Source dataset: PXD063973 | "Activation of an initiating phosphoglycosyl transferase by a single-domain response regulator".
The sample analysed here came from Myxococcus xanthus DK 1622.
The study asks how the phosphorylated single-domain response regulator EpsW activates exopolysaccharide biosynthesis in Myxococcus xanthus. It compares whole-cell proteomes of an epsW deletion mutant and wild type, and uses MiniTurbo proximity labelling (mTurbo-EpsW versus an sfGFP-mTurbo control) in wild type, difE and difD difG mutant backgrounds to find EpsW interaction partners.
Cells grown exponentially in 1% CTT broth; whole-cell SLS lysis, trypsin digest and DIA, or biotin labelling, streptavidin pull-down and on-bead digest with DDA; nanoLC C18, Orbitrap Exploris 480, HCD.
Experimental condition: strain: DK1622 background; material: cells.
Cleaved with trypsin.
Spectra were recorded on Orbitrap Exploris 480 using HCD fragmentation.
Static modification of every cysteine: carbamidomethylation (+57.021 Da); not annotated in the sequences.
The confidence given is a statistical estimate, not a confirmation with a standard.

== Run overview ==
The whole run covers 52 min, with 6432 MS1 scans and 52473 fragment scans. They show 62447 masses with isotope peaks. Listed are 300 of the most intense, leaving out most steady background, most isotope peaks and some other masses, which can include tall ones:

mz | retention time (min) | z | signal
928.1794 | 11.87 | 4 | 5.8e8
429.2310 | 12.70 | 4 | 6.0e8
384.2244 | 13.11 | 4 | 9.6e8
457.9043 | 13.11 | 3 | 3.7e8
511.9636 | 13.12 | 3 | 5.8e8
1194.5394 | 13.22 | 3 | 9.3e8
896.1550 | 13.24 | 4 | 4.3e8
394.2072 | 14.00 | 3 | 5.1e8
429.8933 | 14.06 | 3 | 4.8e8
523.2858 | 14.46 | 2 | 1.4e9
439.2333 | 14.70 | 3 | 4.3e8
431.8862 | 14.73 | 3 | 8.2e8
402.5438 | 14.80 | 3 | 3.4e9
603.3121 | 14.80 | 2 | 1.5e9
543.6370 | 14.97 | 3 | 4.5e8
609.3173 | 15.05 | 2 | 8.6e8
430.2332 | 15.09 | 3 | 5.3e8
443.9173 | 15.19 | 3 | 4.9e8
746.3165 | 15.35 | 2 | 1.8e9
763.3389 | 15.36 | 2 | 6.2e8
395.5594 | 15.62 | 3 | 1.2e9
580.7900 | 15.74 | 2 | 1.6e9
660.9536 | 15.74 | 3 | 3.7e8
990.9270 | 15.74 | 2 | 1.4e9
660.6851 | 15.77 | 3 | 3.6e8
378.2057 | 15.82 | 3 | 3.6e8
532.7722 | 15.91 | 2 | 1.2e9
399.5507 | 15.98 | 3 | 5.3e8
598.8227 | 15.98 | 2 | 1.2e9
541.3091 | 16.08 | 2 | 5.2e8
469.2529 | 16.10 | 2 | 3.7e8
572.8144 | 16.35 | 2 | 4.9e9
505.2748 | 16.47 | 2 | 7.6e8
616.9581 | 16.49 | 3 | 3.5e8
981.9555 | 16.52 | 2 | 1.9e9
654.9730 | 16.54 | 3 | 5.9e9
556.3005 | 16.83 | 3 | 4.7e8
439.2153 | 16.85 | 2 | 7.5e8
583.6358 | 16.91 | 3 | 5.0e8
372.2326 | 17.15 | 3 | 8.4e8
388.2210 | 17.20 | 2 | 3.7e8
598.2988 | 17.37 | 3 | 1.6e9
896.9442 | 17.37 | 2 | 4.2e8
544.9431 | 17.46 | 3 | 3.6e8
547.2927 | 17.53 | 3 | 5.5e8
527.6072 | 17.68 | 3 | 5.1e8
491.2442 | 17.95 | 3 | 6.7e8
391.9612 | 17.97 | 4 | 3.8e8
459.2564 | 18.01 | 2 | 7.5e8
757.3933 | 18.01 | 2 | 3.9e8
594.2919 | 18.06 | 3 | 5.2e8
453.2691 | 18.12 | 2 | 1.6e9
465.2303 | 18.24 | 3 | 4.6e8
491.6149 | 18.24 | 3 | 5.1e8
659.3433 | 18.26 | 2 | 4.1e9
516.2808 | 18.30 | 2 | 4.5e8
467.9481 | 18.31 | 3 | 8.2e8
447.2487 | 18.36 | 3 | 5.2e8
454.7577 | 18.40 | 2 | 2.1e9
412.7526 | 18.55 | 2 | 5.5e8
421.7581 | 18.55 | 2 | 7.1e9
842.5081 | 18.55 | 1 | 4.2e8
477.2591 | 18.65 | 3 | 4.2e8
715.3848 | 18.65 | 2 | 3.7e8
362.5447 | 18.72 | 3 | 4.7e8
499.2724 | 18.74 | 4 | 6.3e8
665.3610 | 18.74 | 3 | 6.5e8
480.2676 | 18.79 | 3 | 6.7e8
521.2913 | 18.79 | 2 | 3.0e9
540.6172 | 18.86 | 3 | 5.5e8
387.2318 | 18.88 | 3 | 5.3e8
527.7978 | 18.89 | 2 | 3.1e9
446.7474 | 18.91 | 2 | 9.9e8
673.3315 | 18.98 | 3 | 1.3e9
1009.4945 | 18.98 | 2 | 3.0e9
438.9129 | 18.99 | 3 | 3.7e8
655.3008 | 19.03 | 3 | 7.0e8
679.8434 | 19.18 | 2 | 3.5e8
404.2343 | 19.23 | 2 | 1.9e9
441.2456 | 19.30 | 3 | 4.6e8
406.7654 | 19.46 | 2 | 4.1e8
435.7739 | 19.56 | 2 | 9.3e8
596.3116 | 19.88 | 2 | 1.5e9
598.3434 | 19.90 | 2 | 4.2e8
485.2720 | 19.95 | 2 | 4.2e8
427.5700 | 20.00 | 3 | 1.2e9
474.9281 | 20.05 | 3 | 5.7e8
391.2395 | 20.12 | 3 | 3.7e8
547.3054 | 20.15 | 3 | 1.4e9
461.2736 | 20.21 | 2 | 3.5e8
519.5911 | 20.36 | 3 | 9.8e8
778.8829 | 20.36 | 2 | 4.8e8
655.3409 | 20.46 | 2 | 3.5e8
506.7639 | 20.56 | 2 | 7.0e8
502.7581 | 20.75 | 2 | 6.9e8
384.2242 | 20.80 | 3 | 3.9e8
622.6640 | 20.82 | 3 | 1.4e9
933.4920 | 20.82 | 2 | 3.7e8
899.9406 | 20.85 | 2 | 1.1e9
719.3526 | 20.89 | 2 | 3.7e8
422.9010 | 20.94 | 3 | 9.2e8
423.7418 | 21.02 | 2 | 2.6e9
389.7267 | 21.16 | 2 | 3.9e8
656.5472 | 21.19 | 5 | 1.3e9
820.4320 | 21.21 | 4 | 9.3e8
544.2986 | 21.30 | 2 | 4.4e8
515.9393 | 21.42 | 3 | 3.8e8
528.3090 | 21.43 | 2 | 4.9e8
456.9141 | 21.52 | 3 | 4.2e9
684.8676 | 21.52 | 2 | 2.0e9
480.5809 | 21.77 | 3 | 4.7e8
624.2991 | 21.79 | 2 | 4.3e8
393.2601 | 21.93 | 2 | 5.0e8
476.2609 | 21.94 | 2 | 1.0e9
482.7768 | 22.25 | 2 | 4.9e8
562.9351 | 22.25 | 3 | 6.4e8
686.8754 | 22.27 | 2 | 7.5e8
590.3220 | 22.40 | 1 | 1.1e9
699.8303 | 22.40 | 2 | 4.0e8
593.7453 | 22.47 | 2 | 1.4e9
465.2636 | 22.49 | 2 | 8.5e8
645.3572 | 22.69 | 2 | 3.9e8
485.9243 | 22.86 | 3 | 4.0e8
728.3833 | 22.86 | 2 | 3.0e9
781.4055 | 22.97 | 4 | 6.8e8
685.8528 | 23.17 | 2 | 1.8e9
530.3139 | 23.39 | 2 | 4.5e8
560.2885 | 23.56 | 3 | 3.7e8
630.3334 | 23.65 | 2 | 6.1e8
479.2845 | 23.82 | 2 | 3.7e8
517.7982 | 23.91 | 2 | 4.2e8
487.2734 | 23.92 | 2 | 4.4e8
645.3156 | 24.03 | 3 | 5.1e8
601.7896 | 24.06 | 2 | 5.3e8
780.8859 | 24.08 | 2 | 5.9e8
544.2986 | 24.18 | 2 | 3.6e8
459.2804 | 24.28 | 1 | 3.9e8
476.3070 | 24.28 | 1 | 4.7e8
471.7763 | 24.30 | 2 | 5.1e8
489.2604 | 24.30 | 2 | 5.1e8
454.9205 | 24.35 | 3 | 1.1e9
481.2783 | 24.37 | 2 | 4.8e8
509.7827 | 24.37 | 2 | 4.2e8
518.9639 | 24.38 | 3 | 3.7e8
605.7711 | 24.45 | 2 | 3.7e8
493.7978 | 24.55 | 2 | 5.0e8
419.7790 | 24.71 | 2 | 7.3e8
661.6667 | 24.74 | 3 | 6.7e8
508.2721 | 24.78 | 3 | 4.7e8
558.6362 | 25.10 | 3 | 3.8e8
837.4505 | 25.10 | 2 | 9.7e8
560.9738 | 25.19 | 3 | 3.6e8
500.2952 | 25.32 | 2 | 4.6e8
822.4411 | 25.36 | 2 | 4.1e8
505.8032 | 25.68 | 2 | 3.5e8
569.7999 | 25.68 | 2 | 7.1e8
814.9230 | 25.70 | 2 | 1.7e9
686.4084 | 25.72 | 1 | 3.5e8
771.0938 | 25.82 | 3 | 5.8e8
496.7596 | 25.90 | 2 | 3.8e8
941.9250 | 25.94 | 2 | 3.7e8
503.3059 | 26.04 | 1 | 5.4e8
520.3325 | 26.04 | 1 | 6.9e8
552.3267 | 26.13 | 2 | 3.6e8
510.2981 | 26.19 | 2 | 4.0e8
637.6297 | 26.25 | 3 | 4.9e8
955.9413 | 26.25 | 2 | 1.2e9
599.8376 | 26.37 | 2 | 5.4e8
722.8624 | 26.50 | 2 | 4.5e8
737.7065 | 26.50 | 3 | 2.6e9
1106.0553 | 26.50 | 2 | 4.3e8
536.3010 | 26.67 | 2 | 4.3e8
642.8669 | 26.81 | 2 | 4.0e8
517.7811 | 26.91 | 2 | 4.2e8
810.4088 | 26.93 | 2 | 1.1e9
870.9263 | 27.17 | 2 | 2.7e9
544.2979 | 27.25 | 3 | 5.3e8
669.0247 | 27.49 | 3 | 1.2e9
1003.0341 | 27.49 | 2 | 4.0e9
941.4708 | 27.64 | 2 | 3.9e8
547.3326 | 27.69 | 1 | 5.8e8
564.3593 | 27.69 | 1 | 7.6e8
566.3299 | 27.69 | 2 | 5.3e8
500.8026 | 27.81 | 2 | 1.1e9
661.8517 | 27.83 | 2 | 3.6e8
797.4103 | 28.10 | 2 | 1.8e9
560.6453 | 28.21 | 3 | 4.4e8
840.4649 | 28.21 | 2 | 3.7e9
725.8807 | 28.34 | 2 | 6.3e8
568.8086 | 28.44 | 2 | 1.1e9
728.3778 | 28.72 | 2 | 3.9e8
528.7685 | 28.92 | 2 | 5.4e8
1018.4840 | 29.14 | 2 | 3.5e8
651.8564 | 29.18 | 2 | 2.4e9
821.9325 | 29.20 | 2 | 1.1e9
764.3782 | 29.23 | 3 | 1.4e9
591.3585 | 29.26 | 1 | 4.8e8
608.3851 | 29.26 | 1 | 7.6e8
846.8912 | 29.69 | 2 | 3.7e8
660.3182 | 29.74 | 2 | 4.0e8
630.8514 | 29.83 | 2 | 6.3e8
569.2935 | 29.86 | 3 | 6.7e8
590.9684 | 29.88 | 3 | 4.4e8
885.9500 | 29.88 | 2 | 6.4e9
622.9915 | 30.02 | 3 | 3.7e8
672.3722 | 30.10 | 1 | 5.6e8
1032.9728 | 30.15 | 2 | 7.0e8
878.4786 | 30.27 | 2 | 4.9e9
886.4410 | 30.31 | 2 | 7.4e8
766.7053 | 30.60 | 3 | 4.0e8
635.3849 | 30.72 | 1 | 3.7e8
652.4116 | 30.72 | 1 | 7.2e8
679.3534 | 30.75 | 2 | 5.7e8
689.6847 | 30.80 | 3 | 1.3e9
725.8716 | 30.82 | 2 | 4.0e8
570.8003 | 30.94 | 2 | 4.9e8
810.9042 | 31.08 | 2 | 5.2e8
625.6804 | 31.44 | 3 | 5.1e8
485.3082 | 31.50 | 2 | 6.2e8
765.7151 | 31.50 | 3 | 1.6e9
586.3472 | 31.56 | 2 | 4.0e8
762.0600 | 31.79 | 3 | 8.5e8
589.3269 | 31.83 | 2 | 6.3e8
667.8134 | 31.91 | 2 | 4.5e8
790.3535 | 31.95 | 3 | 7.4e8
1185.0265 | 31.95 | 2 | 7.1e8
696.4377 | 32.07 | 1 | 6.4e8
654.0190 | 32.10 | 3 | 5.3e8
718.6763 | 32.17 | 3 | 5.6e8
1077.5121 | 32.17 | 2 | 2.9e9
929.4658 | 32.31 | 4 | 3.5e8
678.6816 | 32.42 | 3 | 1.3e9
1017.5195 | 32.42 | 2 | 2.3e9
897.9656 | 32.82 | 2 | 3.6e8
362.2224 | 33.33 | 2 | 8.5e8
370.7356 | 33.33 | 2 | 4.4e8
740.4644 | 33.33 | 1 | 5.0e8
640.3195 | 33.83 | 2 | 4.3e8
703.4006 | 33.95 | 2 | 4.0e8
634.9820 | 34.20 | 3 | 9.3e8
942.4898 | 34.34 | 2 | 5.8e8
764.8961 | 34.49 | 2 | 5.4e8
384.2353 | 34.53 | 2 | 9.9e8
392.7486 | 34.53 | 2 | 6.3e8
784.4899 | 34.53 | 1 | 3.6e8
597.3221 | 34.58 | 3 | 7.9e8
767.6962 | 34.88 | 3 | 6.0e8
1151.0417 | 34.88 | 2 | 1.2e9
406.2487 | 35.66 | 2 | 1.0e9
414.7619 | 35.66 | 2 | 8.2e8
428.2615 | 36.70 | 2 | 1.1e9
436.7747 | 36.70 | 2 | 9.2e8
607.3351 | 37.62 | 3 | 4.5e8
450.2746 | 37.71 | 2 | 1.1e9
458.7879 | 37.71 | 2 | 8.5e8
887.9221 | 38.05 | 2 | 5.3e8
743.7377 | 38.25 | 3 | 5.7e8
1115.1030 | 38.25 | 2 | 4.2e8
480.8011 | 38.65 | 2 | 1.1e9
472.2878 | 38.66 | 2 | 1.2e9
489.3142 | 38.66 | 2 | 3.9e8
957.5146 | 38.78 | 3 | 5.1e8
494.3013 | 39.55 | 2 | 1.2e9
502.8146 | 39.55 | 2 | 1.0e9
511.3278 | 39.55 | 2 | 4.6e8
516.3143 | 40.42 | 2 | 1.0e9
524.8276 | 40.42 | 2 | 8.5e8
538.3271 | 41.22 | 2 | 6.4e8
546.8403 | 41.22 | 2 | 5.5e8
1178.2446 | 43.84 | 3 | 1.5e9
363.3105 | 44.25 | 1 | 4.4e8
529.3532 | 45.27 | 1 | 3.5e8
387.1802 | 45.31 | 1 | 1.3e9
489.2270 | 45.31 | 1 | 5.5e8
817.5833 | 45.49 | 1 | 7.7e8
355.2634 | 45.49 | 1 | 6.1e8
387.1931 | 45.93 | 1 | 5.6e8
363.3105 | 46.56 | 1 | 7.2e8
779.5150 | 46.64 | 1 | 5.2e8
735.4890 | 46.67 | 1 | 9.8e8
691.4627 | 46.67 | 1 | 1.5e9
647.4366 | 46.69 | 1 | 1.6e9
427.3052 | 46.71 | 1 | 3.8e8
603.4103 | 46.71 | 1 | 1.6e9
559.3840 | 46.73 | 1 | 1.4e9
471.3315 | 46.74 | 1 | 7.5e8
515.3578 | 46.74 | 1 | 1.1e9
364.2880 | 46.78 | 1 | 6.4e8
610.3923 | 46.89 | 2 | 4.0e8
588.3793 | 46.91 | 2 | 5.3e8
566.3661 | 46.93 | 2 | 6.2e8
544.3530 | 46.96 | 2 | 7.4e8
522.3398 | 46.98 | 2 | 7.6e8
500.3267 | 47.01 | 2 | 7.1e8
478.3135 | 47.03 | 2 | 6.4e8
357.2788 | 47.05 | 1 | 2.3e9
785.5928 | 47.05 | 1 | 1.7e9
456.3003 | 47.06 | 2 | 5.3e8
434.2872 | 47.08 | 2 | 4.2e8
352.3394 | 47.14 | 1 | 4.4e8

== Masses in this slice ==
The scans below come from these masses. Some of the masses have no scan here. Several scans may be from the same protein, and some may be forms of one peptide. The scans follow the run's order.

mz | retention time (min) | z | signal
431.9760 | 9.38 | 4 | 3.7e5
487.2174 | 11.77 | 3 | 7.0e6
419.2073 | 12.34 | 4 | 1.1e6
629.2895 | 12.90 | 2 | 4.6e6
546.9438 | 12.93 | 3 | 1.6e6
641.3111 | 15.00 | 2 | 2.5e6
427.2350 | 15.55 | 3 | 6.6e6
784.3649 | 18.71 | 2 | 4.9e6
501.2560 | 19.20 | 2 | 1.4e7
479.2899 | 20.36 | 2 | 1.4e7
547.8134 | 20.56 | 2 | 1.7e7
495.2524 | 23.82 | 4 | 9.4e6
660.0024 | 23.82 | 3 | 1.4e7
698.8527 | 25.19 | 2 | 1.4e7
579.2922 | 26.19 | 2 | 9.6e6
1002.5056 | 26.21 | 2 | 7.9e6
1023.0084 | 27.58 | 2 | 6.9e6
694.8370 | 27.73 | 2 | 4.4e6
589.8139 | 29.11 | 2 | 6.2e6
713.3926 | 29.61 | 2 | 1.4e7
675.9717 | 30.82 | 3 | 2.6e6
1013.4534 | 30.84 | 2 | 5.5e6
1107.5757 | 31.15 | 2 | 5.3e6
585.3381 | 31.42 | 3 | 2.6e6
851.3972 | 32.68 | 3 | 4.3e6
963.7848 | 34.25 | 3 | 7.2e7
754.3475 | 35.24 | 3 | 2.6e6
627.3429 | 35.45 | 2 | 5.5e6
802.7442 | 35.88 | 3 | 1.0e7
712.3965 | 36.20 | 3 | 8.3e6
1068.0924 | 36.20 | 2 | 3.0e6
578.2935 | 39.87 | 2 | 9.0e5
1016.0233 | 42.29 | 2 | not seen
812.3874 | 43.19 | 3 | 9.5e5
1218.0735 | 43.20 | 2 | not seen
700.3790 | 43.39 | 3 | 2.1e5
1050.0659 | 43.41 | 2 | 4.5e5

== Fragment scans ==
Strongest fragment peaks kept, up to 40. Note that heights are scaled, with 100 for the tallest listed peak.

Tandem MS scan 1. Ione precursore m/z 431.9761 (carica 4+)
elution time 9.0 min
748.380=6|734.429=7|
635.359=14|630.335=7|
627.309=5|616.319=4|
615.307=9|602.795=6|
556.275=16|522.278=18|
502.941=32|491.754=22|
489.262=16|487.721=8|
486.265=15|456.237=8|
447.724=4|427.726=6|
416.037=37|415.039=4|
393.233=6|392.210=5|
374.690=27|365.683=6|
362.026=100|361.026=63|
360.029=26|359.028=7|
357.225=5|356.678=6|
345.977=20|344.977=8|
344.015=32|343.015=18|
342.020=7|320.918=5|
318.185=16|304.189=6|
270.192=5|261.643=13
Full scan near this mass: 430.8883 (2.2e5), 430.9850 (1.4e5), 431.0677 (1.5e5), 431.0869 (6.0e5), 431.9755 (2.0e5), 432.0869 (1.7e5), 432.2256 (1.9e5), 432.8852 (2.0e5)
Fragment matches: 374.690 is y6(2+), 522.278 is b4, 318.185 is b5(2+), 489.262 is b8(2+), 635.359 is b5, 261.643 is b4(2+), 487.721 is y8-NH3(2+), 734.429 is b6, 393.233 is b3, 748.380 is y6, 365.683 is y6-H2O(2+)
Sequences that fit:
* VRHELVQDPEHHTK: 90%
Probably co-isolated: RISEEEAQRPPEER, 4+, precursor 432.22. Ions: 270.192 is b2, 357.225 is b3, 486.265 is b4, 615.307 is b5, 627.309 is y5

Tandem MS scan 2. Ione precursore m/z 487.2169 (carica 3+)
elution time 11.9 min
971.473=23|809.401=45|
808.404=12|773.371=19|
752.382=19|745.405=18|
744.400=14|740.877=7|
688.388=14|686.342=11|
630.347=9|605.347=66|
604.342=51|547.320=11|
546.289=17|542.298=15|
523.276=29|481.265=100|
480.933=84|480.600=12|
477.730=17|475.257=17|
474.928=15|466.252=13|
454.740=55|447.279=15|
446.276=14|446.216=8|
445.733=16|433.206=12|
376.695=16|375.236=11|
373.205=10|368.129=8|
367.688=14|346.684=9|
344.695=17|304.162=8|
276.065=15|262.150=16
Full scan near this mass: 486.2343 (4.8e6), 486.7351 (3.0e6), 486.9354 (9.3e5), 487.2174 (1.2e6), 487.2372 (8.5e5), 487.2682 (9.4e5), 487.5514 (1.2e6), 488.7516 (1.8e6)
Fragment matches: 523.276 is y5, 971.473 is y9, 773.371 is y7, 477.730 is y9-NH3(2+), 466.252 is y4, 686.342 is y6
Sequences that fit:
* NVDCPTSYGPGHR: 90%
Probably co-isolated: YGM[Oxidation]GTAISR, 2+, precursor 486.23. Ions: 262.150 is y2, 368.129 is b3, 375.236 is y3, 446.276 is y4, 547.320 is y5, 604.342 is y6, 808.404 is y8

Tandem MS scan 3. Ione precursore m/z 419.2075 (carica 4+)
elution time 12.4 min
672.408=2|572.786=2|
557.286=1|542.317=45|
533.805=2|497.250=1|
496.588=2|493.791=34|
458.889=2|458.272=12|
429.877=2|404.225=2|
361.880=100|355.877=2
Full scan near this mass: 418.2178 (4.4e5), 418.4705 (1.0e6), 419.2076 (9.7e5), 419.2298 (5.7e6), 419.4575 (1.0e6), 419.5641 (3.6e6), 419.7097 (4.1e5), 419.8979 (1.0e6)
Fragment matches: 404.225 is y6(2+), 429.877 is y10(3+), 458.889 is y11(3+), 496.588 is y12(3+), 557.286 is y4
Sequences that fit:
* GELSHDEVIHHCLK: 90%

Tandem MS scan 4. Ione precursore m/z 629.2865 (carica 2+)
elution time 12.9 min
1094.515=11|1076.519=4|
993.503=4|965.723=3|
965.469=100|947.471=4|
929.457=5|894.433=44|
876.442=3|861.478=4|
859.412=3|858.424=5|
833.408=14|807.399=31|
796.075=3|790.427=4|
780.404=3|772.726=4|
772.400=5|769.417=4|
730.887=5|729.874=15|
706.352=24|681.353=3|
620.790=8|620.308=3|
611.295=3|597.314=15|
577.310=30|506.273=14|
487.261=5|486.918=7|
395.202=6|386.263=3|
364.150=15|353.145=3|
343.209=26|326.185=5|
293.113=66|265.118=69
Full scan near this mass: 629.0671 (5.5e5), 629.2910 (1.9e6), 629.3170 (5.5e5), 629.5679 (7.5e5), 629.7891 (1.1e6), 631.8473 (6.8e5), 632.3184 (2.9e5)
Fragment matches: 965.469 is y9, 265.118 is a2, 293.113 is b2, 894.433 is y8, 807.399 is y7, 577.310 is y5, 343.209 is y3, 706.352 is y6, 364.150 is b3, 506.273 is y4, 1094.515 is y10, 395.202 is y7-H2O(2+), 326.185 is y3-NH3
Sequences that fit:
* YEASTEAYPAR: 90%

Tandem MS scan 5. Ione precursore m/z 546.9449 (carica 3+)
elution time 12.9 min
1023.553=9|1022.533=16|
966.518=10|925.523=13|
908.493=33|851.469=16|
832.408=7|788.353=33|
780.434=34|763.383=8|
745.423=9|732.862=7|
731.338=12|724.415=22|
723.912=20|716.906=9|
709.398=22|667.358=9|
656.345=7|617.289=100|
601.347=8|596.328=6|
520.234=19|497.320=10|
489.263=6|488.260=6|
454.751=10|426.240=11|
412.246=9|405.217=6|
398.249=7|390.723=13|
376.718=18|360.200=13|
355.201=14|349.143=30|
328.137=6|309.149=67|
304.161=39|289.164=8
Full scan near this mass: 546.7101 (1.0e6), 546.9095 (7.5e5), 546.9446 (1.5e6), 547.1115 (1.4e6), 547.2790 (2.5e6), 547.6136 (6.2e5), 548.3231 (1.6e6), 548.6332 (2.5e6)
Fragment matches: 617.289 is y5, 309.149 is y5(2+), 304.161 is y2, 780.434 is b7, 788.353 is y7, 908.493 is b9, 709.398 is b6, 520.234 is y4, 851.469 is b8, 1022.533 is b10, 355.201 is b6(2+), 390.723 is b7(2+), 731.338 is y6, 426.240 is b8(2+), 497.320 is b4, 454.751 is b9(2+), 398.249 is b3, 732.862 is b14(2+)
Sequences that fit:
* LQRVPDAAGNPTDER: 99%

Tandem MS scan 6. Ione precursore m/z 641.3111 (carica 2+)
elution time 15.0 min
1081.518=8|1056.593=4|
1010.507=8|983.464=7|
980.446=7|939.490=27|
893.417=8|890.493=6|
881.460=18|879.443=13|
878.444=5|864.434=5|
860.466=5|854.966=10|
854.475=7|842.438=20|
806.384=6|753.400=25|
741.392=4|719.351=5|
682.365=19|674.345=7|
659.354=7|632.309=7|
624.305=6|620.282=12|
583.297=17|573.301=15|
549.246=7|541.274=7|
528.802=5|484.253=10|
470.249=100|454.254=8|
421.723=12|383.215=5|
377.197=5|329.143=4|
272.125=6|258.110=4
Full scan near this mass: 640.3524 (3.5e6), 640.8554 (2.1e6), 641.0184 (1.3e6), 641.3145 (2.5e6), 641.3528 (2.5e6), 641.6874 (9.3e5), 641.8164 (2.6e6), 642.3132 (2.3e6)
Fragment matches: 620.282 is y6, 893.417 is y9, 632.309 is p-H2O(2+), 980.446 is y10, 549.246 is y5, 806.384 is y8, 719.351 is y7, 377.197 is y3
Sequences that fit:
* LSTSSSVAGDAMR: 90%

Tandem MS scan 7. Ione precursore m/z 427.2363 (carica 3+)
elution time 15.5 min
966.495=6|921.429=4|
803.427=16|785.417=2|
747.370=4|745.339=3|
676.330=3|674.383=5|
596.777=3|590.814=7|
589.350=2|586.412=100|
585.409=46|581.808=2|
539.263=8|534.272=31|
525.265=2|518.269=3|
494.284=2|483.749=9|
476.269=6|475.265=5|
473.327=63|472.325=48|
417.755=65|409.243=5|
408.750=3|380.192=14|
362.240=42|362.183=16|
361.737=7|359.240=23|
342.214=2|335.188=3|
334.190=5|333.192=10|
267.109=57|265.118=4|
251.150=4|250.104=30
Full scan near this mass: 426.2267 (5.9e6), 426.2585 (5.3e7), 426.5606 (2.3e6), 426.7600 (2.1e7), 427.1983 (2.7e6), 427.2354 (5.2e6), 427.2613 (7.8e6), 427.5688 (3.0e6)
Fragment matches: 534.272 is y8(2+), 803.427 is y6, 483.749 is y7(2+), 590.814 is y9(2+), 966.495 is y7, 674.383 is y5, 785.417 is y6-H2O, 581.808 is y9-H2O(2+), 525.265 is y8-H2O(2+)
Sequences that fit:
* VITYEERLEK: 90%
Probably co-isolated: EHILLAR, 2+, precursor 426.26. Ions: 267.109 is b2, 359.240 is y3, 380.192 is b3, 472.325 is y4, 585.409 is y5

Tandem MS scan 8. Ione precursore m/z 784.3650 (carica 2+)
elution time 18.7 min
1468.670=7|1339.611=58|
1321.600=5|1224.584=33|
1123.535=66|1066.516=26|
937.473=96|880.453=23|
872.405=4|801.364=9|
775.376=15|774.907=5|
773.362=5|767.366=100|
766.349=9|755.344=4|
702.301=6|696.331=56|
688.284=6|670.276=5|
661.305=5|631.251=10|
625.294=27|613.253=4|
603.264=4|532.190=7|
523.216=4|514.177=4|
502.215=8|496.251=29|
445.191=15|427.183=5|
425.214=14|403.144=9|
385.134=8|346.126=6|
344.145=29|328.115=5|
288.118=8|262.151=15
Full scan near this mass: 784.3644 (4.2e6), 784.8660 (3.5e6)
Fragment matches: 767.366 is y7, 937.473 is y9, 1123.535 is y11, 1339.611 is y13, 696.331 is y6, 1224.584 is y12, 344.145 is b3, 496.251 is y4, 625.294 is y5, 1066.516 is y10, 880.453 is y8, 262.151 is y2, 445.191 is b4, 425.214 is y3, 631.251 is b6, 403.144 is internal EDTG, 801.364 is b8, 502.215 is b5, 288.118 is internal TGE, 346.126 is internal EDT, 688.284 is b7, 1321.600 is y13-H2O, 773.362 is a8, 661.305 is y13-H2O(2+), 328.115 is internal EDT-H2O, 427.183 is b4-H2O, 872.405 is b9, 603.264 is a6
Sequences that fit:
* VEDTGEGLAAEAYSR: 99%

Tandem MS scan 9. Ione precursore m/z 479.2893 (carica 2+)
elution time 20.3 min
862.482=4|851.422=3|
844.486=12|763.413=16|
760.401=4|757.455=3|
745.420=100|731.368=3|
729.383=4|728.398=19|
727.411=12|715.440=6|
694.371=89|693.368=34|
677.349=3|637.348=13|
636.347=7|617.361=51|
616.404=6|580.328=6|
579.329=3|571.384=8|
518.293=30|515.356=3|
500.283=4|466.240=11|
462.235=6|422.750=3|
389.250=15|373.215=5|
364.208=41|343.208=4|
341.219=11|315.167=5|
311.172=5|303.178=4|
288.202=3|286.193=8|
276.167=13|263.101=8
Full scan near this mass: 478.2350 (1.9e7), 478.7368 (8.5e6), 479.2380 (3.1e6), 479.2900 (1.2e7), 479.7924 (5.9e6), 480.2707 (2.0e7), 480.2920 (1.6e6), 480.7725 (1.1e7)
Fragment matches: 745.420 is y6, 617.361 is y5, 364.208 is y6-H2O(2+), 518.293 is y4, 728.398 is y6-NH3, 389.250 is y3, 276.167 is y2, 844.486 is y7, 727.411 is y6-H2O, 341.219 is b3, 373.215 is y6(2+), 500.283 is y4-H2O, 422.750 is y7(2+)
Sequences that fit:
* LVQVELTR: 99%
Probably co-isolated: DFGGLYQR, 2+, precursor 478.24. Ions: 263.101 is b2, 303.178 is y2, 466.240 is y3, 579.329 is y4, 636.347 is y5, 693.368 is y6

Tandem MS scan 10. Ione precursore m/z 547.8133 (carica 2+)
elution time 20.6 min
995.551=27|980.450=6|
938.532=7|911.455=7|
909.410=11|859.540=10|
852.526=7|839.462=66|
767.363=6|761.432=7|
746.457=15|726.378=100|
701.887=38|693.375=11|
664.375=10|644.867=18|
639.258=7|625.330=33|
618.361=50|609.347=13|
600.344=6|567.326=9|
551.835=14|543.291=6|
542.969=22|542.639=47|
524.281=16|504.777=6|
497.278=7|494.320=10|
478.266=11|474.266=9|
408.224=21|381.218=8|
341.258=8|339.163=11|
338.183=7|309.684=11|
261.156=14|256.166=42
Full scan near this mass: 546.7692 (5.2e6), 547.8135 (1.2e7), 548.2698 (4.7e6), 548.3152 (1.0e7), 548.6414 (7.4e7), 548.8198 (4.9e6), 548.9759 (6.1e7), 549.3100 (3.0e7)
Fragment matches: 726.378 is y6, 839.462 is y7, 256.166 is b3, 625.330 is y5, 995.551 is y9, 524.281 is y4, 938.532 is y8, 338.183 is y2
Sequences that fit:
* VGVITTSVYR: 99%
Probably co-isolated: QINADDKLKPIFGGK, 3+, precursor 548.64. Ions: 261.156 is y3, 408.224 is y4, 618.361 is y6, 746.457 is y7, 859.540 is y8

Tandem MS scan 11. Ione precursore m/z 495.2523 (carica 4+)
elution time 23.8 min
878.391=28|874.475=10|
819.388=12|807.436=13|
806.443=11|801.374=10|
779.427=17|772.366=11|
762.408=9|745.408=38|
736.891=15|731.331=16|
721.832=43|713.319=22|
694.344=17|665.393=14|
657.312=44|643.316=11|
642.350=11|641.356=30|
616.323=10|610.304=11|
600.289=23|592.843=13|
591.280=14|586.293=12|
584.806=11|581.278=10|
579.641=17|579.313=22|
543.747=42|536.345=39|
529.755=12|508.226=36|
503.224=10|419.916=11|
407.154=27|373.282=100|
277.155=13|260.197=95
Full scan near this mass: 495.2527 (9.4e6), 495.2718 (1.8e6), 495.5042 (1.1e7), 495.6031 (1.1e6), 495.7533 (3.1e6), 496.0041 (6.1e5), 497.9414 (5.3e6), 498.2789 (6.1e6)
Fragment matches: 373.282 is y3, 260.197 is y2, 657.312 is b11(2+), 721.832 is b12(2+), 543.747 is b9(2+), 536.345 is y4, 508.226 is b8(2+), 878.391 is b7, 407.154 is b3, 600.289 is b10(2+), 713.319 is b12-NH3(2+), 779.427 is y6, 731.331 is b6-H2O, 736.891 is y12(2+), 665.393 is y5, 591.280 is b10-H2O(2+), 277.155 is internal YL, 762.408 is y6-NH3
Sequences that fit:
* DQYVKDEHALNEYLLK: 99%

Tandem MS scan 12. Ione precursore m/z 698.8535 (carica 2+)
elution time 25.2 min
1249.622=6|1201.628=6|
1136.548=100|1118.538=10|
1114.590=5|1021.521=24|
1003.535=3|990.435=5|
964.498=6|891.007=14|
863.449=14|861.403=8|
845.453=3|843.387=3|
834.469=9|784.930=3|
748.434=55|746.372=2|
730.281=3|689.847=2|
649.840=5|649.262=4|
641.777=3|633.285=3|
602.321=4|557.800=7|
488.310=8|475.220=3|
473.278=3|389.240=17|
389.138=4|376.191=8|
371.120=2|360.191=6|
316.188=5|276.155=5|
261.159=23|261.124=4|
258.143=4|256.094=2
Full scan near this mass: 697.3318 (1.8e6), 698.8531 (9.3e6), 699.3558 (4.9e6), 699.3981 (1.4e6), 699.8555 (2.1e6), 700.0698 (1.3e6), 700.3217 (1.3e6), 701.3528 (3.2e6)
Fragment matches: 1136.548 is y10, 748.434 is y6, 1021.521 is y9, 261.159 is b2, 389.240 is y3, 863.449 is y7, 1118.538 is y10-H2O, 376.191 is b3, 488.310 is y4, 1249.622 is y11, 360.191 is internal PYV, 964.498 is y8, 276.155 is y2, 261.124 is internal PY, 258.143 is y2-H2O, 602.321 is internal PYVLE, 473.278 is internal PYVL, 475.220 is internal DPYV, 689.847 is p-H2O(2+)
Sequences that fit:
* FIDGTDPYVLEK: 99%

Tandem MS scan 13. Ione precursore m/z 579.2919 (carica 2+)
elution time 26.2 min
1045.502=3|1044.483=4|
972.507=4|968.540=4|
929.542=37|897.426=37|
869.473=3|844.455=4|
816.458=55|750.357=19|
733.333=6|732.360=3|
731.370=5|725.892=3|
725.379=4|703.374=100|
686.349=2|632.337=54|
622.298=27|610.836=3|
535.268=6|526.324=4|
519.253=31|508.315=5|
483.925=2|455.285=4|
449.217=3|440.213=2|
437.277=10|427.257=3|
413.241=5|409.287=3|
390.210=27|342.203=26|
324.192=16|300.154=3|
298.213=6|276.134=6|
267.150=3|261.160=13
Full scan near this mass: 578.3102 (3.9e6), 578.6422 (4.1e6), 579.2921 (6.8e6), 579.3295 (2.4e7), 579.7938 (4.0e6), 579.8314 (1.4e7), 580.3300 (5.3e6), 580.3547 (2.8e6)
Fragment matches: 897.426 is y7, 622.298 is y5, 750.357 is y6, 261.160 is b2, 733.333 is y6-NH3, 535.268 is y4, 449.217 is y7(2+), 440.213 is y7-H2O(2+)
Sequences that fit:
* LFFQSSCLR: 99%
Probably co-isolated: EVLLALEGSAR, 2+, precursor 579.33. Ions: 342.203 is b3, 390.210 is y4, 455.285 is b4, 519.253 is y5, 526.324 is b5, 632.337 is y6, 703.374 is y7, 816.458 is y8, 929.542 is y9

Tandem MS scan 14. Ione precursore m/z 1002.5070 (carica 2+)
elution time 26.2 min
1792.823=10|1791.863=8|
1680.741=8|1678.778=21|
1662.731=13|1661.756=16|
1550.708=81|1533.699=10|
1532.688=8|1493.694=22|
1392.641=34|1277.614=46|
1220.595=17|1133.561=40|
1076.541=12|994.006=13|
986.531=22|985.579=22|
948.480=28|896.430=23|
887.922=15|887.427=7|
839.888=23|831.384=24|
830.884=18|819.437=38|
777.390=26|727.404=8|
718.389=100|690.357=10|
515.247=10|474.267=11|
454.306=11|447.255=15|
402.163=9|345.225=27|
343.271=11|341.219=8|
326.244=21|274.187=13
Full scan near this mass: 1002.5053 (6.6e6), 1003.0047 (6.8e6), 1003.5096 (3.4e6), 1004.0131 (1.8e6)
Fragment matches: 718.389 is y6, 1550.708 is y15, 1277.614 is y12, 1133.561 is y10, 819.437 is y7, 1392.641 is y13, 948.480 is y8, 345.225 is y3, 831.384 is y16-H2O(2+)+i, 896.430 is y17(2+), 839.888 is y16(2+), 1493.694 is y14, 1678.778 is y16, 326.244 is b3, 830.884 is y16-H2O(2+), 1220.595 is y11, 1661.756 is y16-NH3, 887.922 is y17-NH3(2+), 274.187 is y2, 1076.541 is y9, 454.306 is b4, 474.267 is y4, 1533.699 is y15-H2O+i, 402.163 is internal QGTD, 341.219 is internal VIQ, 1532.688 is y15-H2O, 1791.863 is y17, 727.404 is b7, 887.427 is y17-H2O(2+)
Sequences that fit:
* LVIQGTDGSGQETPFEAVR: 99%

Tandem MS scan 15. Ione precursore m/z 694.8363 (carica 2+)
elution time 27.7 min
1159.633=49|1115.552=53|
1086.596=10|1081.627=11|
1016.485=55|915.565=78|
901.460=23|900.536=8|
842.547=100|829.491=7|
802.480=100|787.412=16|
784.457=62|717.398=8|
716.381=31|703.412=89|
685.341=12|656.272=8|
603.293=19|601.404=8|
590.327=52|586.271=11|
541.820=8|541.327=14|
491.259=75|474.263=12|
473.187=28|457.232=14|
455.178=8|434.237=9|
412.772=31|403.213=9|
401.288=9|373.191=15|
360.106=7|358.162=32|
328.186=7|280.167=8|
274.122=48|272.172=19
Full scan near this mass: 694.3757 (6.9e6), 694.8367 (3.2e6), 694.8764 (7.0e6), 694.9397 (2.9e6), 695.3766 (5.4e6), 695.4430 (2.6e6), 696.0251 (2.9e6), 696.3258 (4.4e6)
Fragment matches: 1016.485 is y9, 1115.552 is y10, 274.122 is b2, 716.381 is y6, 901.460 is y8, 272.172 is y2, 603.293 is y5, 787.412 is y7, 373.191 is b3, 586.271 is y5-NH3, 403.213 is y3, 656.272 is b6-NH3, 328.186 is internal LVD
Sequences that fit:
* CLVDNALEAMPR: 99%

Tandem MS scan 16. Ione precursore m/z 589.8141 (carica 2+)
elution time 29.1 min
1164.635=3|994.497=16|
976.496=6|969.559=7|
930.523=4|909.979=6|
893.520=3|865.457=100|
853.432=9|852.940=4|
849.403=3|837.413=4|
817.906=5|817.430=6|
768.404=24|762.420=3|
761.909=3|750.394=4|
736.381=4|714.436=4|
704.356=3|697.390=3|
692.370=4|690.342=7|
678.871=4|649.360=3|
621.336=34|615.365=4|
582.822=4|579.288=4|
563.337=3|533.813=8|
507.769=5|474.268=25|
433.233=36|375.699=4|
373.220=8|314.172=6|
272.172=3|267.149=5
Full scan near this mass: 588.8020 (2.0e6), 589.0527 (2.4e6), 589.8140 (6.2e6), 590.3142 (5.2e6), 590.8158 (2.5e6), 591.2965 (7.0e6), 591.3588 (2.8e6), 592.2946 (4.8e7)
Fragment matches: 865.457 is y7, 433.233 is y7(2+), 621.336 is y5, 474.268 is y4, 768.404 is y6, 994.497 is y8, 373.220 is y3, 976.496 is y8-H2O, 314.172 is b3, 375.699 is y6-H2O(2+), 750.394 is y6-H2O, 272.172 is y2
Sequences that fit:
* ALEPFFTTRP: 99%

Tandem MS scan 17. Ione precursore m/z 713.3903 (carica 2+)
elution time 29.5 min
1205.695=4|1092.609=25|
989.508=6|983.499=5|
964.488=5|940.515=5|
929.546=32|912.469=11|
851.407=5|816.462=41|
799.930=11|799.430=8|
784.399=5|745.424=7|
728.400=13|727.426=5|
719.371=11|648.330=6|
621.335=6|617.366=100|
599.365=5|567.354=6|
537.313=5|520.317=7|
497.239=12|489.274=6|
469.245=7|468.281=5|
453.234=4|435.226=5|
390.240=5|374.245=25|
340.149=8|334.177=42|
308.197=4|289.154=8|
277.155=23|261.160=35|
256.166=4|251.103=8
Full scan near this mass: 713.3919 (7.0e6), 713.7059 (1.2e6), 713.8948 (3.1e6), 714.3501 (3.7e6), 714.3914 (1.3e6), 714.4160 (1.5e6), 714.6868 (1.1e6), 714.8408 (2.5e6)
Fragment matches: 617.366 is y5, 334.177 is b3, 816.462 is y7, 929.546 is y8, 1092.609 is y9, 277.155 is internal YL, 728.400 is y6-NH3, 497.239 is b4, 799.430 is y7-NH3, 520.317 is y4, 469.245 is a4, 745.424 is y6, 390.240 is internal LYI, 308.197 is internal PPL, 1205.695 is y10
Sequences that fit:
* GYLYIAQPPLYK: 99%

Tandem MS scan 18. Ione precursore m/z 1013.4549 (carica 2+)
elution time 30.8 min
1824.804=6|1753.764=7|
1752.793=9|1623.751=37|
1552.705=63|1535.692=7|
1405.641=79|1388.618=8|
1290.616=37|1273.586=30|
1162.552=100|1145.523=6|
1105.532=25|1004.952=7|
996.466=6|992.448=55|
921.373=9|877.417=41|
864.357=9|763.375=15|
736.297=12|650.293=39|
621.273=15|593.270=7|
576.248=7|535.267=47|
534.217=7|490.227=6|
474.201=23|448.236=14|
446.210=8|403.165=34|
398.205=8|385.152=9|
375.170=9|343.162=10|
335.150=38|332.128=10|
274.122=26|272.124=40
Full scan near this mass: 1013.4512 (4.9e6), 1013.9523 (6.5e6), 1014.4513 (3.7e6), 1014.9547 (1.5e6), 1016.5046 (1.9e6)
Fragment matches: 1162.552 is y10, 1405.641 is y12, 1552.705 is y13, 992.448 is y8, 535.267 is y4, 877.417 is y7, 272.124 is internal AEA, 650.293 is y5, 335.150 is y2, 1290.616 is y11, 1623.751 is y14, 403.165 is b4, 1273.586 is y11-NH3, 274.122 is b3, 1105.532 is y9, 474.201 is b5, 763.375 is y6, 621.273 is b6, 448.236 is y3, 736.297 is b7, 343.162 is internal LDN, 332.128 is internal MAE, 864.357 is b8, 385.152 is b4-H2O, 375.170 is a4, 921.373 is b9, 1752.793 is y15, 446.210 is a5, 1388.618 is y12-NH3, 1535.692 is y13-NH3, 1004.952 is p-NH3(2+), 1145.523 is y10-NH3
Sequences that fit:
* AMAEAFDQGLDNLDSICR: 99%

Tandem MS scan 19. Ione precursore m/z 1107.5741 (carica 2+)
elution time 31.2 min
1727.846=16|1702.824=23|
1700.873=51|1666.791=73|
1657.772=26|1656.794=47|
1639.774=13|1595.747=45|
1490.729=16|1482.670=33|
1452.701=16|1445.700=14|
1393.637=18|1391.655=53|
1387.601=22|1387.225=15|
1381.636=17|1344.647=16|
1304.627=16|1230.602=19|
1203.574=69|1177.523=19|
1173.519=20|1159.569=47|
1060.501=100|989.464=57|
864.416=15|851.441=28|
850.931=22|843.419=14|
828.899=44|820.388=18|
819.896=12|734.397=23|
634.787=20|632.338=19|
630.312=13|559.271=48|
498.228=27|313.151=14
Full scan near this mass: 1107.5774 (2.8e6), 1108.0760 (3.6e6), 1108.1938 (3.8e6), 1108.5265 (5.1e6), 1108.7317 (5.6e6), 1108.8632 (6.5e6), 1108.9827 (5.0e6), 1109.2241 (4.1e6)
Fragment matches: 1203.574 is y12, 1391.655 is y14, 1700.873 is y17, 734.397 is y7, 850.931 is y17(2+), 1304.627 is y13, 1490.729 is y15
Sequences that fit:
* LAVTEPLVSTPGAEN[Deamidated]GNAGFLR: 85%

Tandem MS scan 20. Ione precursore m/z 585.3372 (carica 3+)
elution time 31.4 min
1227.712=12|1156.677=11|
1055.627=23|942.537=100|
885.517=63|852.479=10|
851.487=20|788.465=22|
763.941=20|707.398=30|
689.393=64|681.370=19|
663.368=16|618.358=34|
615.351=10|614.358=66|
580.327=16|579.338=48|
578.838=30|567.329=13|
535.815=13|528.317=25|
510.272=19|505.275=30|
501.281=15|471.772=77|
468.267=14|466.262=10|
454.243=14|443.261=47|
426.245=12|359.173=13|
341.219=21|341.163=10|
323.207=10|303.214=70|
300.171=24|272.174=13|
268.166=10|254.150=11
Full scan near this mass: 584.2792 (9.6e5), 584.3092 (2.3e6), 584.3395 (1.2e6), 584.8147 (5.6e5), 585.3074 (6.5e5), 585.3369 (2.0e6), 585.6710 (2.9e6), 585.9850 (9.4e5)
Fragment matches: 942.537 is y9, 471.772 is y9(2+), 303.214 is y2, 614.358 is y12(2+), 689.393 is y6, 885.517 is y8, 579.338 is p-H2O(3+), 443.261 is y8(2+), 618.358 is y5, 578.838 is y11(2+), 505.275 is y4, 707.398 is y13(2+), 528.317 is y10(2+), 300.171 is internal LW, 1055.627 is y10, 788.465 is y7, 341.219 is b3, 851.487 is b8-H2O, 763.941 is y14(2+), 681.370 is b6-H2O, 510.272 is b4-NH3, 580.327 is b5-H2O, 272.174 is internal LW-CO, 359.173 is internal WAT, 1227.712 is y12, 1156.677 is y11, 254.150 is internal GPV, 323.207 is b3-H2O, 341.163 is internal WAT-H2O, 268.166 is internal IGP
Sequences that fit:
* QVLWATIGPVALSDKR: 99%

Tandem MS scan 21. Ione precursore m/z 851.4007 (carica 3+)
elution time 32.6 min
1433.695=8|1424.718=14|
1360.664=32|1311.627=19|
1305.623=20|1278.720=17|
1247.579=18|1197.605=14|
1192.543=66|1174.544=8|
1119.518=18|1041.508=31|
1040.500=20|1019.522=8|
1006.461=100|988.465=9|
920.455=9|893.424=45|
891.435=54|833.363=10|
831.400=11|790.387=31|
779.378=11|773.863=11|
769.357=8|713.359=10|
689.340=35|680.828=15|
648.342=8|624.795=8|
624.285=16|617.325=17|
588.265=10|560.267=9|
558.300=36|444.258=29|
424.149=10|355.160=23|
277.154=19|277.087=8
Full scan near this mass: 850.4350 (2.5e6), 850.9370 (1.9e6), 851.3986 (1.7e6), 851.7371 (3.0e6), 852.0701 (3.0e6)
Fragment matches: 1006.461 is y9, 1192.543 is y10, 891.435 is y8, 893.424 is b8, 558.300 is y5, 689.340 is y6, 1360.664 is b12, 790.387 is y7, 444.258 is y4, 355.160 is internal PEQ, 1305.623 is y11, 1247.579 is b11, 1119.518 is b10, 624.285 is b11(2+), 680.828 is b12(2+), 779.378 is b7, 773.863 is b13(2+), 831.400 is b14(2+), 588.265 is y10-NH3(2+), 560.267 is b10(2+), 988.465 is y9-H2O, 1174.544 is y10-H2O, 648.342 is b6, 769.357 is internal PEQLWD, 1433.695 is y12
Sequences that fit:
* YKGLGEMNPEQLWDTTMNPATR: 99%

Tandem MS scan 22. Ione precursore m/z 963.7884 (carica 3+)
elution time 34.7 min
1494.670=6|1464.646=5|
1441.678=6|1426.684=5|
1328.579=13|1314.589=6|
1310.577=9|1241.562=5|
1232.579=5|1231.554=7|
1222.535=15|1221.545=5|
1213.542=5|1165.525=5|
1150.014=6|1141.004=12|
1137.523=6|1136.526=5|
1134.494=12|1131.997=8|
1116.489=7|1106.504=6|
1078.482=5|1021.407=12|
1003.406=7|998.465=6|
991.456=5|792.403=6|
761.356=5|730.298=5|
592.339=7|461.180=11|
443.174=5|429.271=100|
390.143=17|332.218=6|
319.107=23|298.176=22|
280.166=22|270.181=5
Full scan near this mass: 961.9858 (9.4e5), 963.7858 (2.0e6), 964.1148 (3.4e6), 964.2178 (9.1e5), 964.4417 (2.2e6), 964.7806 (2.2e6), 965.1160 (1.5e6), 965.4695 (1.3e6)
Fragment matches: nothing assigned
Sequences that fit: unassigned

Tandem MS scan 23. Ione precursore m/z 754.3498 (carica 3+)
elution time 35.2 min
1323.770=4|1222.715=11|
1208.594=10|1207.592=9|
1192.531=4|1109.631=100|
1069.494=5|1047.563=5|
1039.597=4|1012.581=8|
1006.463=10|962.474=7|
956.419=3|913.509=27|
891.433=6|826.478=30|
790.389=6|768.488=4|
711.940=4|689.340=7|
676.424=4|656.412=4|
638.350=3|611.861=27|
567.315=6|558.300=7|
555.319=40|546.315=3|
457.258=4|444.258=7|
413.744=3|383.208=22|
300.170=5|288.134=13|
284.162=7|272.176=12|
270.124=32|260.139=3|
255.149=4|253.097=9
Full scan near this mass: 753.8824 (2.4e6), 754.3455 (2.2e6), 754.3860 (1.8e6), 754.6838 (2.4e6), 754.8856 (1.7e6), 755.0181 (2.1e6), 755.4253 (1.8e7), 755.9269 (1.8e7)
Compared with scan 21, the neutral mass is about 291.15 Da lighter. Shared peaks include scan 21's y4, y5, y6, y7, y8, y9 and y10. Moved by the same mass: scan 21's b11 to 956.419 (b9 here), b12 to 1069.494 (b10 here).
Fragment matches: 1006.463 is y9, 444.258 is y4, 689.340 is y6, 558.300 is y5, 891.433 is y8, 790.389 is y7, 1069.494 is b10, 1192.531 is y10, 956.419 is b9
Sequences that fit:
* GLGEMNPEQLWDTTMNPATR: 90%

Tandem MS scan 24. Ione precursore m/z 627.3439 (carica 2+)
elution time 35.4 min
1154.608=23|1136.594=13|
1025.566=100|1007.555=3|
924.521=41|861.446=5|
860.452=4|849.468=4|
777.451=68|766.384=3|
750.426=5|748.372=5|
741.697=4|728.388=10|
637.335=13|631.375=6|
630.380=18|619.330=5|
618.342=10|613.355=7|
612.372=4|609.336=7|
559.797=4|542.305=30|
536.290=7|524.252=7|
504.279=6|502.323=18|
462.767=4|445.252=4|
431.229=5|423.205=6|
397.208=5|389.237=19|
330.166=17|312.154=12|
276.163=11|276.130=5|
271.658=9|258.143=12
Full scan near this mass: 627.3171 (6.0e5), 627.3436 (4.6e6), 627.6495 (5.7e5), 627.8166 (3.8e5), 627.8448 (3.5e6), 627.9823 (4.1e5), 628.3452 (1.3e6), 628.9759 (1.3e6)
Fragment matches: 1025.566 is y8, 777.451 is y6, 924.521 is y7, 1154.608 is y9, 389.237 is y3, 630.380 is y5, 502.323 is y4, 330.166 is b3, 1136.594 is y9-H2O, 258.143 is y2-H2O, 312.154 is b3-H2O, 618.342 is p-H2O(2+), 613.355 is y5-NH3, 524.252 is internal TFFQ, 536.290 is internal FFQL, 423.205 is internal FFQ, 504.279 is y8-H2O(2+), 462.767 is y7(2+), 612.372 is y5-H2O, 1007.555 is y8-H2O
Sequences that fit:
* VETFFQLIEK: 99%

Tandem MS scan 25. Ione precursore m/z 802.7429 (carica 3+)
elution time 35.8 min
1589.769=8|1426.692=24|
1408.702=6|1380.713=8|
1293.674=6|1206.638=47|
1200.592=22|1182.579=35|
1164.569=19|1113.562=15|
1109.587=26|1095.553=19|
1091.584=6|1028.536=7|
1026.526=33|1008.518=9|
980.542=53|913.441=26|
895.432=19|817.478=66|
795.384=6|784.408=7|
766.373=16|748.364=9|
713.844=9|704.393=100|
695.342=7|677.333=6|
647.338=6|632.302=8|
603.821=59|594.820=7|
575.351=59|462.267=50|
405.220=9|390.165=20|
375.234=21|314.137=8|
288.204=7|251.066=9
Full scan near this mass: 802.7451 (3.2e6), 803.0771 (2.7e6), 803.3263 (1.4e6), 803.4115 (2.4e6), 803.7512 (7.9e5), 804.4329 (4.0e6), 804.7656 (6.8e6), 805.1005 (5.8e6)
Fragment matches: 704.393 is y6, 817.478 is y7, 575.351 is y5, 603.821 is y10(2+), 980.542 is y8, 462.267 is y4, 1206.638 is y10, 1182.579 is b11-H2O, 1026.526 is b9, 913.441 is b8, 1109.587 is y9, 1426.692 is b13, 1200.592 is b11, 375.234 is y3, 390.165 is internal PEY, 1095.553 is b10-H2O, 895.432 is b8-H2O, 766.373 is b7, 1113.562 is b10, 1008.518 is b9-H2O, 713.844 is b13(2+), 748.364 is b7-H2O, 314.137 is internal SPE, 1380.713 is y12, 695.342 is b6, 594.820 is y10-H2O(2+), 288.204 is y2, 677.333 is b6-H2O, 1091.584 is y9-H2O, 647.338 is y11(2+), 795.384 is b14(2+), 1293.674 is y11
Sequences that fit:
* ETVLDHAFLSSPEYLELSSLR: 99%

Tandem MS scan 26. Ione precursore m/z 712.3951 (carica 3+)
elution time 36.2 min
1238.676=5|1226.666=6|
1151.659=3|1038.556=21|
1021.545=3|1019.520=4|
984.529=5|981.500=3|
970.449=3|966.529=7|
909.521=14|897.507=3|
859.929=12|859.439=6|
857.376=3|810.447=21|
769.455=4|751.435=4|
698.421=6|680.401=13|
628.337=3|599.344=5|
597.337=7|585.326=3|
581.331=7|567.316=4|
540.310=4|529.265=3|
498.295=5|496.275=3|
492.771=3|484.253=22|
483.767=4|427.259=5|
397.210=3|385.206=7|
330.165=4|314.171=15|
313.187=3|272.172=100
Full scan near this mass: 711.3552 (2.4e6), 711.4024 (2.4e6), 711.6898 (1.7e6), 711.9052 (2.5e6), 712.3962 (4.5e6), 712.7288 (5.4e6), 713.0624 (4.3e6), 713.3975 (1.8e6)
Fragment matches: 272.172 is y2, 484.253 is y4, 810.447 is y7, 1038.556 is y9, 314.171 is b3, 909.521 is y8, 680.401 is b7-H2O, 966.529 is b10-H2O, 581.331 is b6-H2O, 597.337 is y5, 698.421 is b7, 1226.666 is b12, 1238.676 is y11, 984.529 is b10, 498.295 is b5, 599.344 is b6, 427.259 is b4, 567.316 is y10-H2O(2+), 330.165 is internal SIE, 769.455 is b8, 751.435 is b8-H2O, 897.507 is b9, 1151.659 is y10, 397.210 is y7-NH3(2+), 313.187 is internal VVN, 1021.545 is y9-NH3
Sequences that fit:
* IAELATVAQSIEVVNLPDPR: 99%

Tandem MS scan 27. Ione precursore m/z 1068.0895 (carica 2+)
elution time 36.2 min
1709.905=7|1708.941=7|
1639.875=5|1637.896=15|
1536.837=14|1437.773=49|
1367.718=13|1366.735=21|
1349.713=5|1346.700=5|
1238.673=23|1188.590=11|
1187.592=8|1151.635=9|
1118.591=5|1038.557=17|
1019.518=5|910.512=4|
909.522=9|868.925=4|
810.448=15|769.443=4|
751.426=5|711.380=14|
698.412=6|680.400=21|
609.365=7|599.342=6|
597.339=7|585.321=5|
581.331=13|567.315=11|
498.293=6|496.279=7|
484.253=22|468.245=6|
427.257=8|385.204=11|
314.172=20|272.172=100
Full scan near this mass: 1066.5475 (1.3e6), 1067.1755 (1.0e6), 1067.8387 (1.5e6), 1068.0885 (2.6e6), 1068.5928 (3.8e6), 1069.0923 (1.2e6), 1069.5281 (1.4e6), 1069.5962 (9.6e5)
Same neutral mass as scan 26, in a different charge state and at about the same time. Recurring here: that scan's y2, y4, y5, y7, y8, y9, y10 and y11.
Fragment matches: 272.172 is y2, 1437.773 is y13, 1238.673 is y11, 484.253 is y4, 680.400 is b7-H2O, 1366.735 is y12, 314.172 is b3, 1038.557 is y9, 1637.896 is y15, 810.448 is y7, 711.380 is y6, 1536.837 is y14, 581.331 is b6-H2O, 567.315 is y10-H2O(2+), 909.522 is y8, 1151.635 is y10, 427.257 is b4, 597.339 is y5, 1708.941 is y16, 698.412 is b7, 599.342 is b6, 498.293 is b5, 751.426 is b8-H2O, 1349.713 is y12-NH3, 769.443 is b8
Sequences that fit:
* IAELATVAQSIEVVNLPDPR: 99%

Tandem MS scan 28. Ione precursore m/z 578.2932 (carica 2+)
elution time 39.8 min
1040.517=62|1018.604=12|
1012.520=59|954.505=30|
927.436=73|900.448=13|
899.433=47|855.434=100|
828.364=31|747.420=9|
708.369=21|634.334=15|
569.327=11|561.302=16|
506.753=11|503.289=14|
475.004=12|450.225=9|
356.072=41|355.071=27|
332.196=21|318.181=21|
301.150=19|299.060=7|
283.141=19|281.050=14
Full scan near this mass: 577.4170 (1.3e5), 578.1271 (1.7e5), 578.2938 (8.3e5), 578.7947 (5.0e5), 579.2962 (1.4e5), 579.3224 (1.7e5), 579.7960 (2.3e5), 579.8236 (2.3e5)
Fragment matches: nothing assigned
Sequences that fit: no reliable match

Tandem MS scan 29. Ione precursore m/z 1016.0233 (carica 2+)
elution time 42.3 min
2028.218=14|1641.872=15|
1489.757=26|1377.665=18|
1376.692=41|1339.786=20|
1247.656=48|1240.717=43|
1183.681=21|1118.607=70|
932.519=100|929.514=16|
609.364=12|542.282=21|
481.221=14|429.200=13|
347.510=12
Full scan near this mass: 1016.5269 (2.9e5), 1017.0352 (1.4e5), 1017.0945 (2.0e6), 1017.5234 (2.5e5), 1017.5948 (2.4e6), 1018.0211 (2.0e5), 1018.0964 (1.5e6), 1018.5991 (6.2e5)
Fragment matches: 932.519 is y8, 1118.607 is y9, 1247.656 is y10, 1376.692 is y11, 1489.757 is y12, 542.282 is b5, 429.200 is internal AIDE
Sequences that fit:
* IAIDELEEWPTLEGFIR: 90%

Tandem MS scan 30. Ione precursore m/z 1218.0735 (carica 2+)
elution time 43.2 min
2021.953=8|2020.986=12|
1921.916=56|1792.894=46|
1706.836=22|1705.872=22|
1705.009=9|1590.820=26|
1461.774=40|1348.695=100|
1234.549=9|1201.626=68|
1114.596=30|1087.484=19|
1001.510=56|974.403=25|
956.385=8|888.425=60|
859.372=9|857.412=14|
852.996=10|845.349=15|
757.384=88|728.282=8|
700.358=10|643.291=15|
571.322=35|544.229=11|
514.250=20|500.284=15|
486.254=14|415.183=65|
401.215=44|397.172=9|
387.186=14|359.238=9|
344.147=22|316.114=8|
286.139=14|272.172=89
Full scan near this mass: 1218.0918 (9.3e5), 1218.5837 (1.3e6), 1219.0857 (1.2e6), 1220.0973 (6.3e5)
Fragment matches: 1348.695 is y12, 272.172 is y2, 757.384 is y7, 1201.626 is y11, 415.183 is b4, 888.425 is y8, 1921.916 is y17, 1001.510 is y9, 1792.894 is y16, 401.215 is y3, 1461.774 is y13, 571.322 is y5, 1114.596 is y10, 1590.820 is y14, 974.403 is b9, 344.147 is b3, 514.250 is b5, 1087.484 is b10, 845.349 is b8, 643.291 is b6, 500.284 is y4, 286.139 is internal DAV, 486.254 is a5, 387.186 is a4, 2020.986 is y18, 700.358 is y6, 1234.549 is b11, 397.172 is b4-H2O, 316.114 is internal EDA, 956.385 is b9-H2O
Sequences that fit:
* VEDAVESDEIFSLLMGEAVEPR: 90%

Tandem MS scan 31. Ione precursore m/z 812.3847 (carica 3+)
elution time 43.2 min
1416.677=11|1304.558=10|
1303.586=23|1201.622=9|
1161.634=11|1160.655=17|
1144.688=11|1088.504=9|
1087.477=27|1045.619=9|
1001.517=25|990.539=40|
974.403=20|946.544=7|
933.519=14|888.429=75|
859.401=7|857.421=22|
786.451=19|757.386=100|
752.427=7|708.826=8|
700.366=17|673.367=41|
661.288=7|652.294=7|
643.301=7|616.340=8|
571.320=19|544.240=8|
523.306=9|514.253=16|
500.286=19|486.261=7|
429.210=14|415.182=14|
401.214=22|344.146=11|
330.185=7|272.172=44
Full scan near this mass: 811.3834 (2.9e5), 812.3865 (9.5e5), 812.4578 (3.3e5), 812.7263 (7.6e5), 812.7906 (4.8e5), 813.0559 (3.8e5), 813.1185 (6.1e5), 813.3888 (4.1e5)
Same neutral mass as scan 30, in a different charge state and at about the same time. Shared peaks include scan 30's y3, y4, y5, y6, y7, y8, y9 and y11.
Fragment matches: 757.386 is y7, 888.429 is y8, 272.172 is y2, 1087.477 is b10, 1001.517 is y9, 1303.586 is b12-H2O, 401.214 is y3, 974.403 is b9, 500.286 is y4, 571.320 is y5, 700.366 is y6, 514.253 is b5, 415.182 is b4, 1416.677 is b13-H2O, 344.146 is b3, 1201.622 is y11, 643.301 is b6, 486.261 is a5
Sequences that fit:
* VEDAVESDEIFSLLMGEAVEPR: 90%

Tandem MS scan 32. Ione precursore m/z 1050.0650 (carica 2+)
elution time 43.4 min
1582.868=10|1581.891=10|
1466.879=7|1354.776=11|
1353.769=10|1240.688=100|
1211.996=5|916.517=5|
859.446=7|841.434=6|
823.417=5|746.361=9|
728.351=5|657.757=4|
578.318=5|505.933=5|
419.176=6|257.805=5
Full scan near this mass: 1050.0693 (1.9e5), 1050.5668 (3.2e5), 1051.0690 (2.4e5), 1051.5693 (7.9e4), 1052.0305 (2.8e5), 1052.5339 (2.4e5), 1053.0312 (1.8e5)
Fragment matches: 1240.688 is y11, 1354.776 is y12+i, 1353.769 is y12, 1581.891 is y14, 746.361 is b7, 859.446 is b8, 1466.879 is y13, 841.434 is b8-H2O, 419.176 is b4, 728.351 is b7-H2O, 916.517 is y8
Sequences that fit:
* TTTDVDLLPVQLTDALLDR: 90%

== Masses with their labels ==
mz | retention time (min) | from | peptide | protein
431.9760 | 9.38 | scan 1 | VRHELVQDPEHHTK | gyrB
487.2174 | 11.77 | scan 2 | NVDCPTSYGPGHR | Lipoprotein (Q1D5A1)
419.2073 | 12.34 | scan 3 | GELSHDEVIHHCLK | histidine kinase (Q1DG45)
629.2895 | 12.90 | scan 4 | YEASTEAYPAR | Lipoprotein (Q1D5A1)
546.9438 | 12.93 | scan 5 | LQRVPDAAGNPTDER | Lipoprotein (Q1D5A1)
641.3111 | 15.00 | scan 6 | LSTSSSVAGDAMR | histidine kinase (Q1DG45)
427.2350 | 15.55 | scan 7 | VITYEERLEK | gyrB
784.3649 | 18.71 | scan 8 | VEDTGEGLAAEAYSR | histidine kinase (Q1DF42)
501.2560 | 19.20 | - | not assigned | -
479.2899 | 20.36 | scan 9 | LVQVELTR | Lipoprotein (Q1D5A1)
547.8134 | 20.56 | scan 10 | VGVITTSVYR | Lipoprotein (Q1D5A1)
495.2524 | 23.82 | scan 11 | DQYVKDEHALNEYLLK | gyrB
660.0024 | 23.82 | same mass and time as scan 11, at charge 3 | DQYVKDEHALNEYLLK | gyrB
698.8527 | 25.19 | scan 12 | FIDGTDPYVLEK | Lipoprotein (Q1D5A1)
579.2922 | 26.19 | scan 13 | LFFQSSCLR | Lipoprotein (Q1D5A1)
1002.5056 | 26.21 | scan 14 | LVIQGTDGSGQETPFEAVR | Lipoprotein (Q1D5A1)
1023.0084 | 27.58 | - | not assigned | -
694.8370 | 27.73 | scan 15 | CLVDNALEAMPR | histidine kinase (Q1DF42)
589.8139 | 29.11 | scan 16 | ALEPFFTTRP | histidine kinase (Q1DF42)
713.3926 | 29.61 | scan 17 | GYLYIAQPPLYK | gyrB
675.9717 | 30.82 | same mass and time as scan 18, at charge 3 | AMAEAFDQGLDNLDSICR | Lipoprotein (Q1D5A1)
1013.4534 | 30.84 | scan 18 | AMAEAFDQGLDNLDSICR | Lipoprotein (Q1D5A1)
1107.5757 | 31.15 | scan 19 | LAVTEPLVSTPGAEN[Deamidated]GNAGFLR | Lipoprotein (Q1D5A1)
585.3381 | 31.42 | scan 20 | QVLWATIGPVALSDKR | Lipoprotein (Q1D5A1)
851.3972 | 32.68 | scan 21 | YKGLGEMNPEQLWDTTMNPATR | gyrB
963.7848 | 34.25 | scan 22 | not assigned | -
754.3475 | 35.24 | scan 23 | GLGEMNPEQLWDTTMNPATR | gyrB
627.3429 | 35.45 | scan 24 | VETFFQLIEK | histidine kinase (Q1DF42)
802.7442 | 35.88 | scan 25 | ETVLDHAFLSSPEYLELSSLR | gyrB
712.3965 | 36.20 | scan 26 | IAELATVAQSIEVVNLPDPR | Lipoprotein (Q1D5A1)
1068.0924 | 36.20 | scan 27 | IAELATVAQSIEVVNLPDPR | Lipoprotein (Q1D5A1)
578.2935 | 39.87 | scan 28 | not assigned | -
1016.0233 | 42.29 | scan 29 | IAIDELEEWPTLEGFIR | dusA
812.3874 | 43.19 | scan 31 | VEDAVESDEIFSLLMGEAVEPR | gyrB
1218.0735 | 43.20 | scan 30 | VEDAVESDEIFSLLMGEAVEPR | gyrB
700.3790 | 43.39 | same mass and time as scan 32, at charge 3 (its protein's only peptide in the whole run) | TTTDVDLLPVQLTDALLDR | ImpG/VasA (Q1D301) (rests on one peptide)
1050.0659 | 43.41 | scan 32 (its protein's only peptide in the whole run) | TTTDVDLLPVQLTDALLDR | ImpG/VasA (Q1D301) (rests on one peptide)

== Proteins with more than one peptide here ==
- Scans 1, 7, 11, 17, 21, 23, 25, 30 and 31: 8 peptides of DNA gyrase subunit B (gyrB, Q1DFM8). These scans cover residues 537-548, 555-570, 597-606, 658-671, 685-705, 750-771 and 778-799 of its 815 residues.
- Scans 2, 4, 5, 9, 10, 12, 13, 14, 18, 19, 20, 26 and 27: 12 peptides of Lipoprotein (MXAN_3992, Q1D5A1). These scans cover residues 111-120, 140-166, 170-210, 275-290, 306-318, 321-338, 348-375 and 392-411 of its 426 residues.
- Scans 3 and 6: 2 peptides of histidine kinase (MXAN_0095, Q1DG45). These scans cover residues 169-182 and 220-232 of its 768 residues.
- Scans 8, 15, 16 and 24: 4 peptides of histidine kinase (MXAN_0461, Q1DF42). These scans cover residues 56-65, 133-144 and 163-187 of its 242 residues.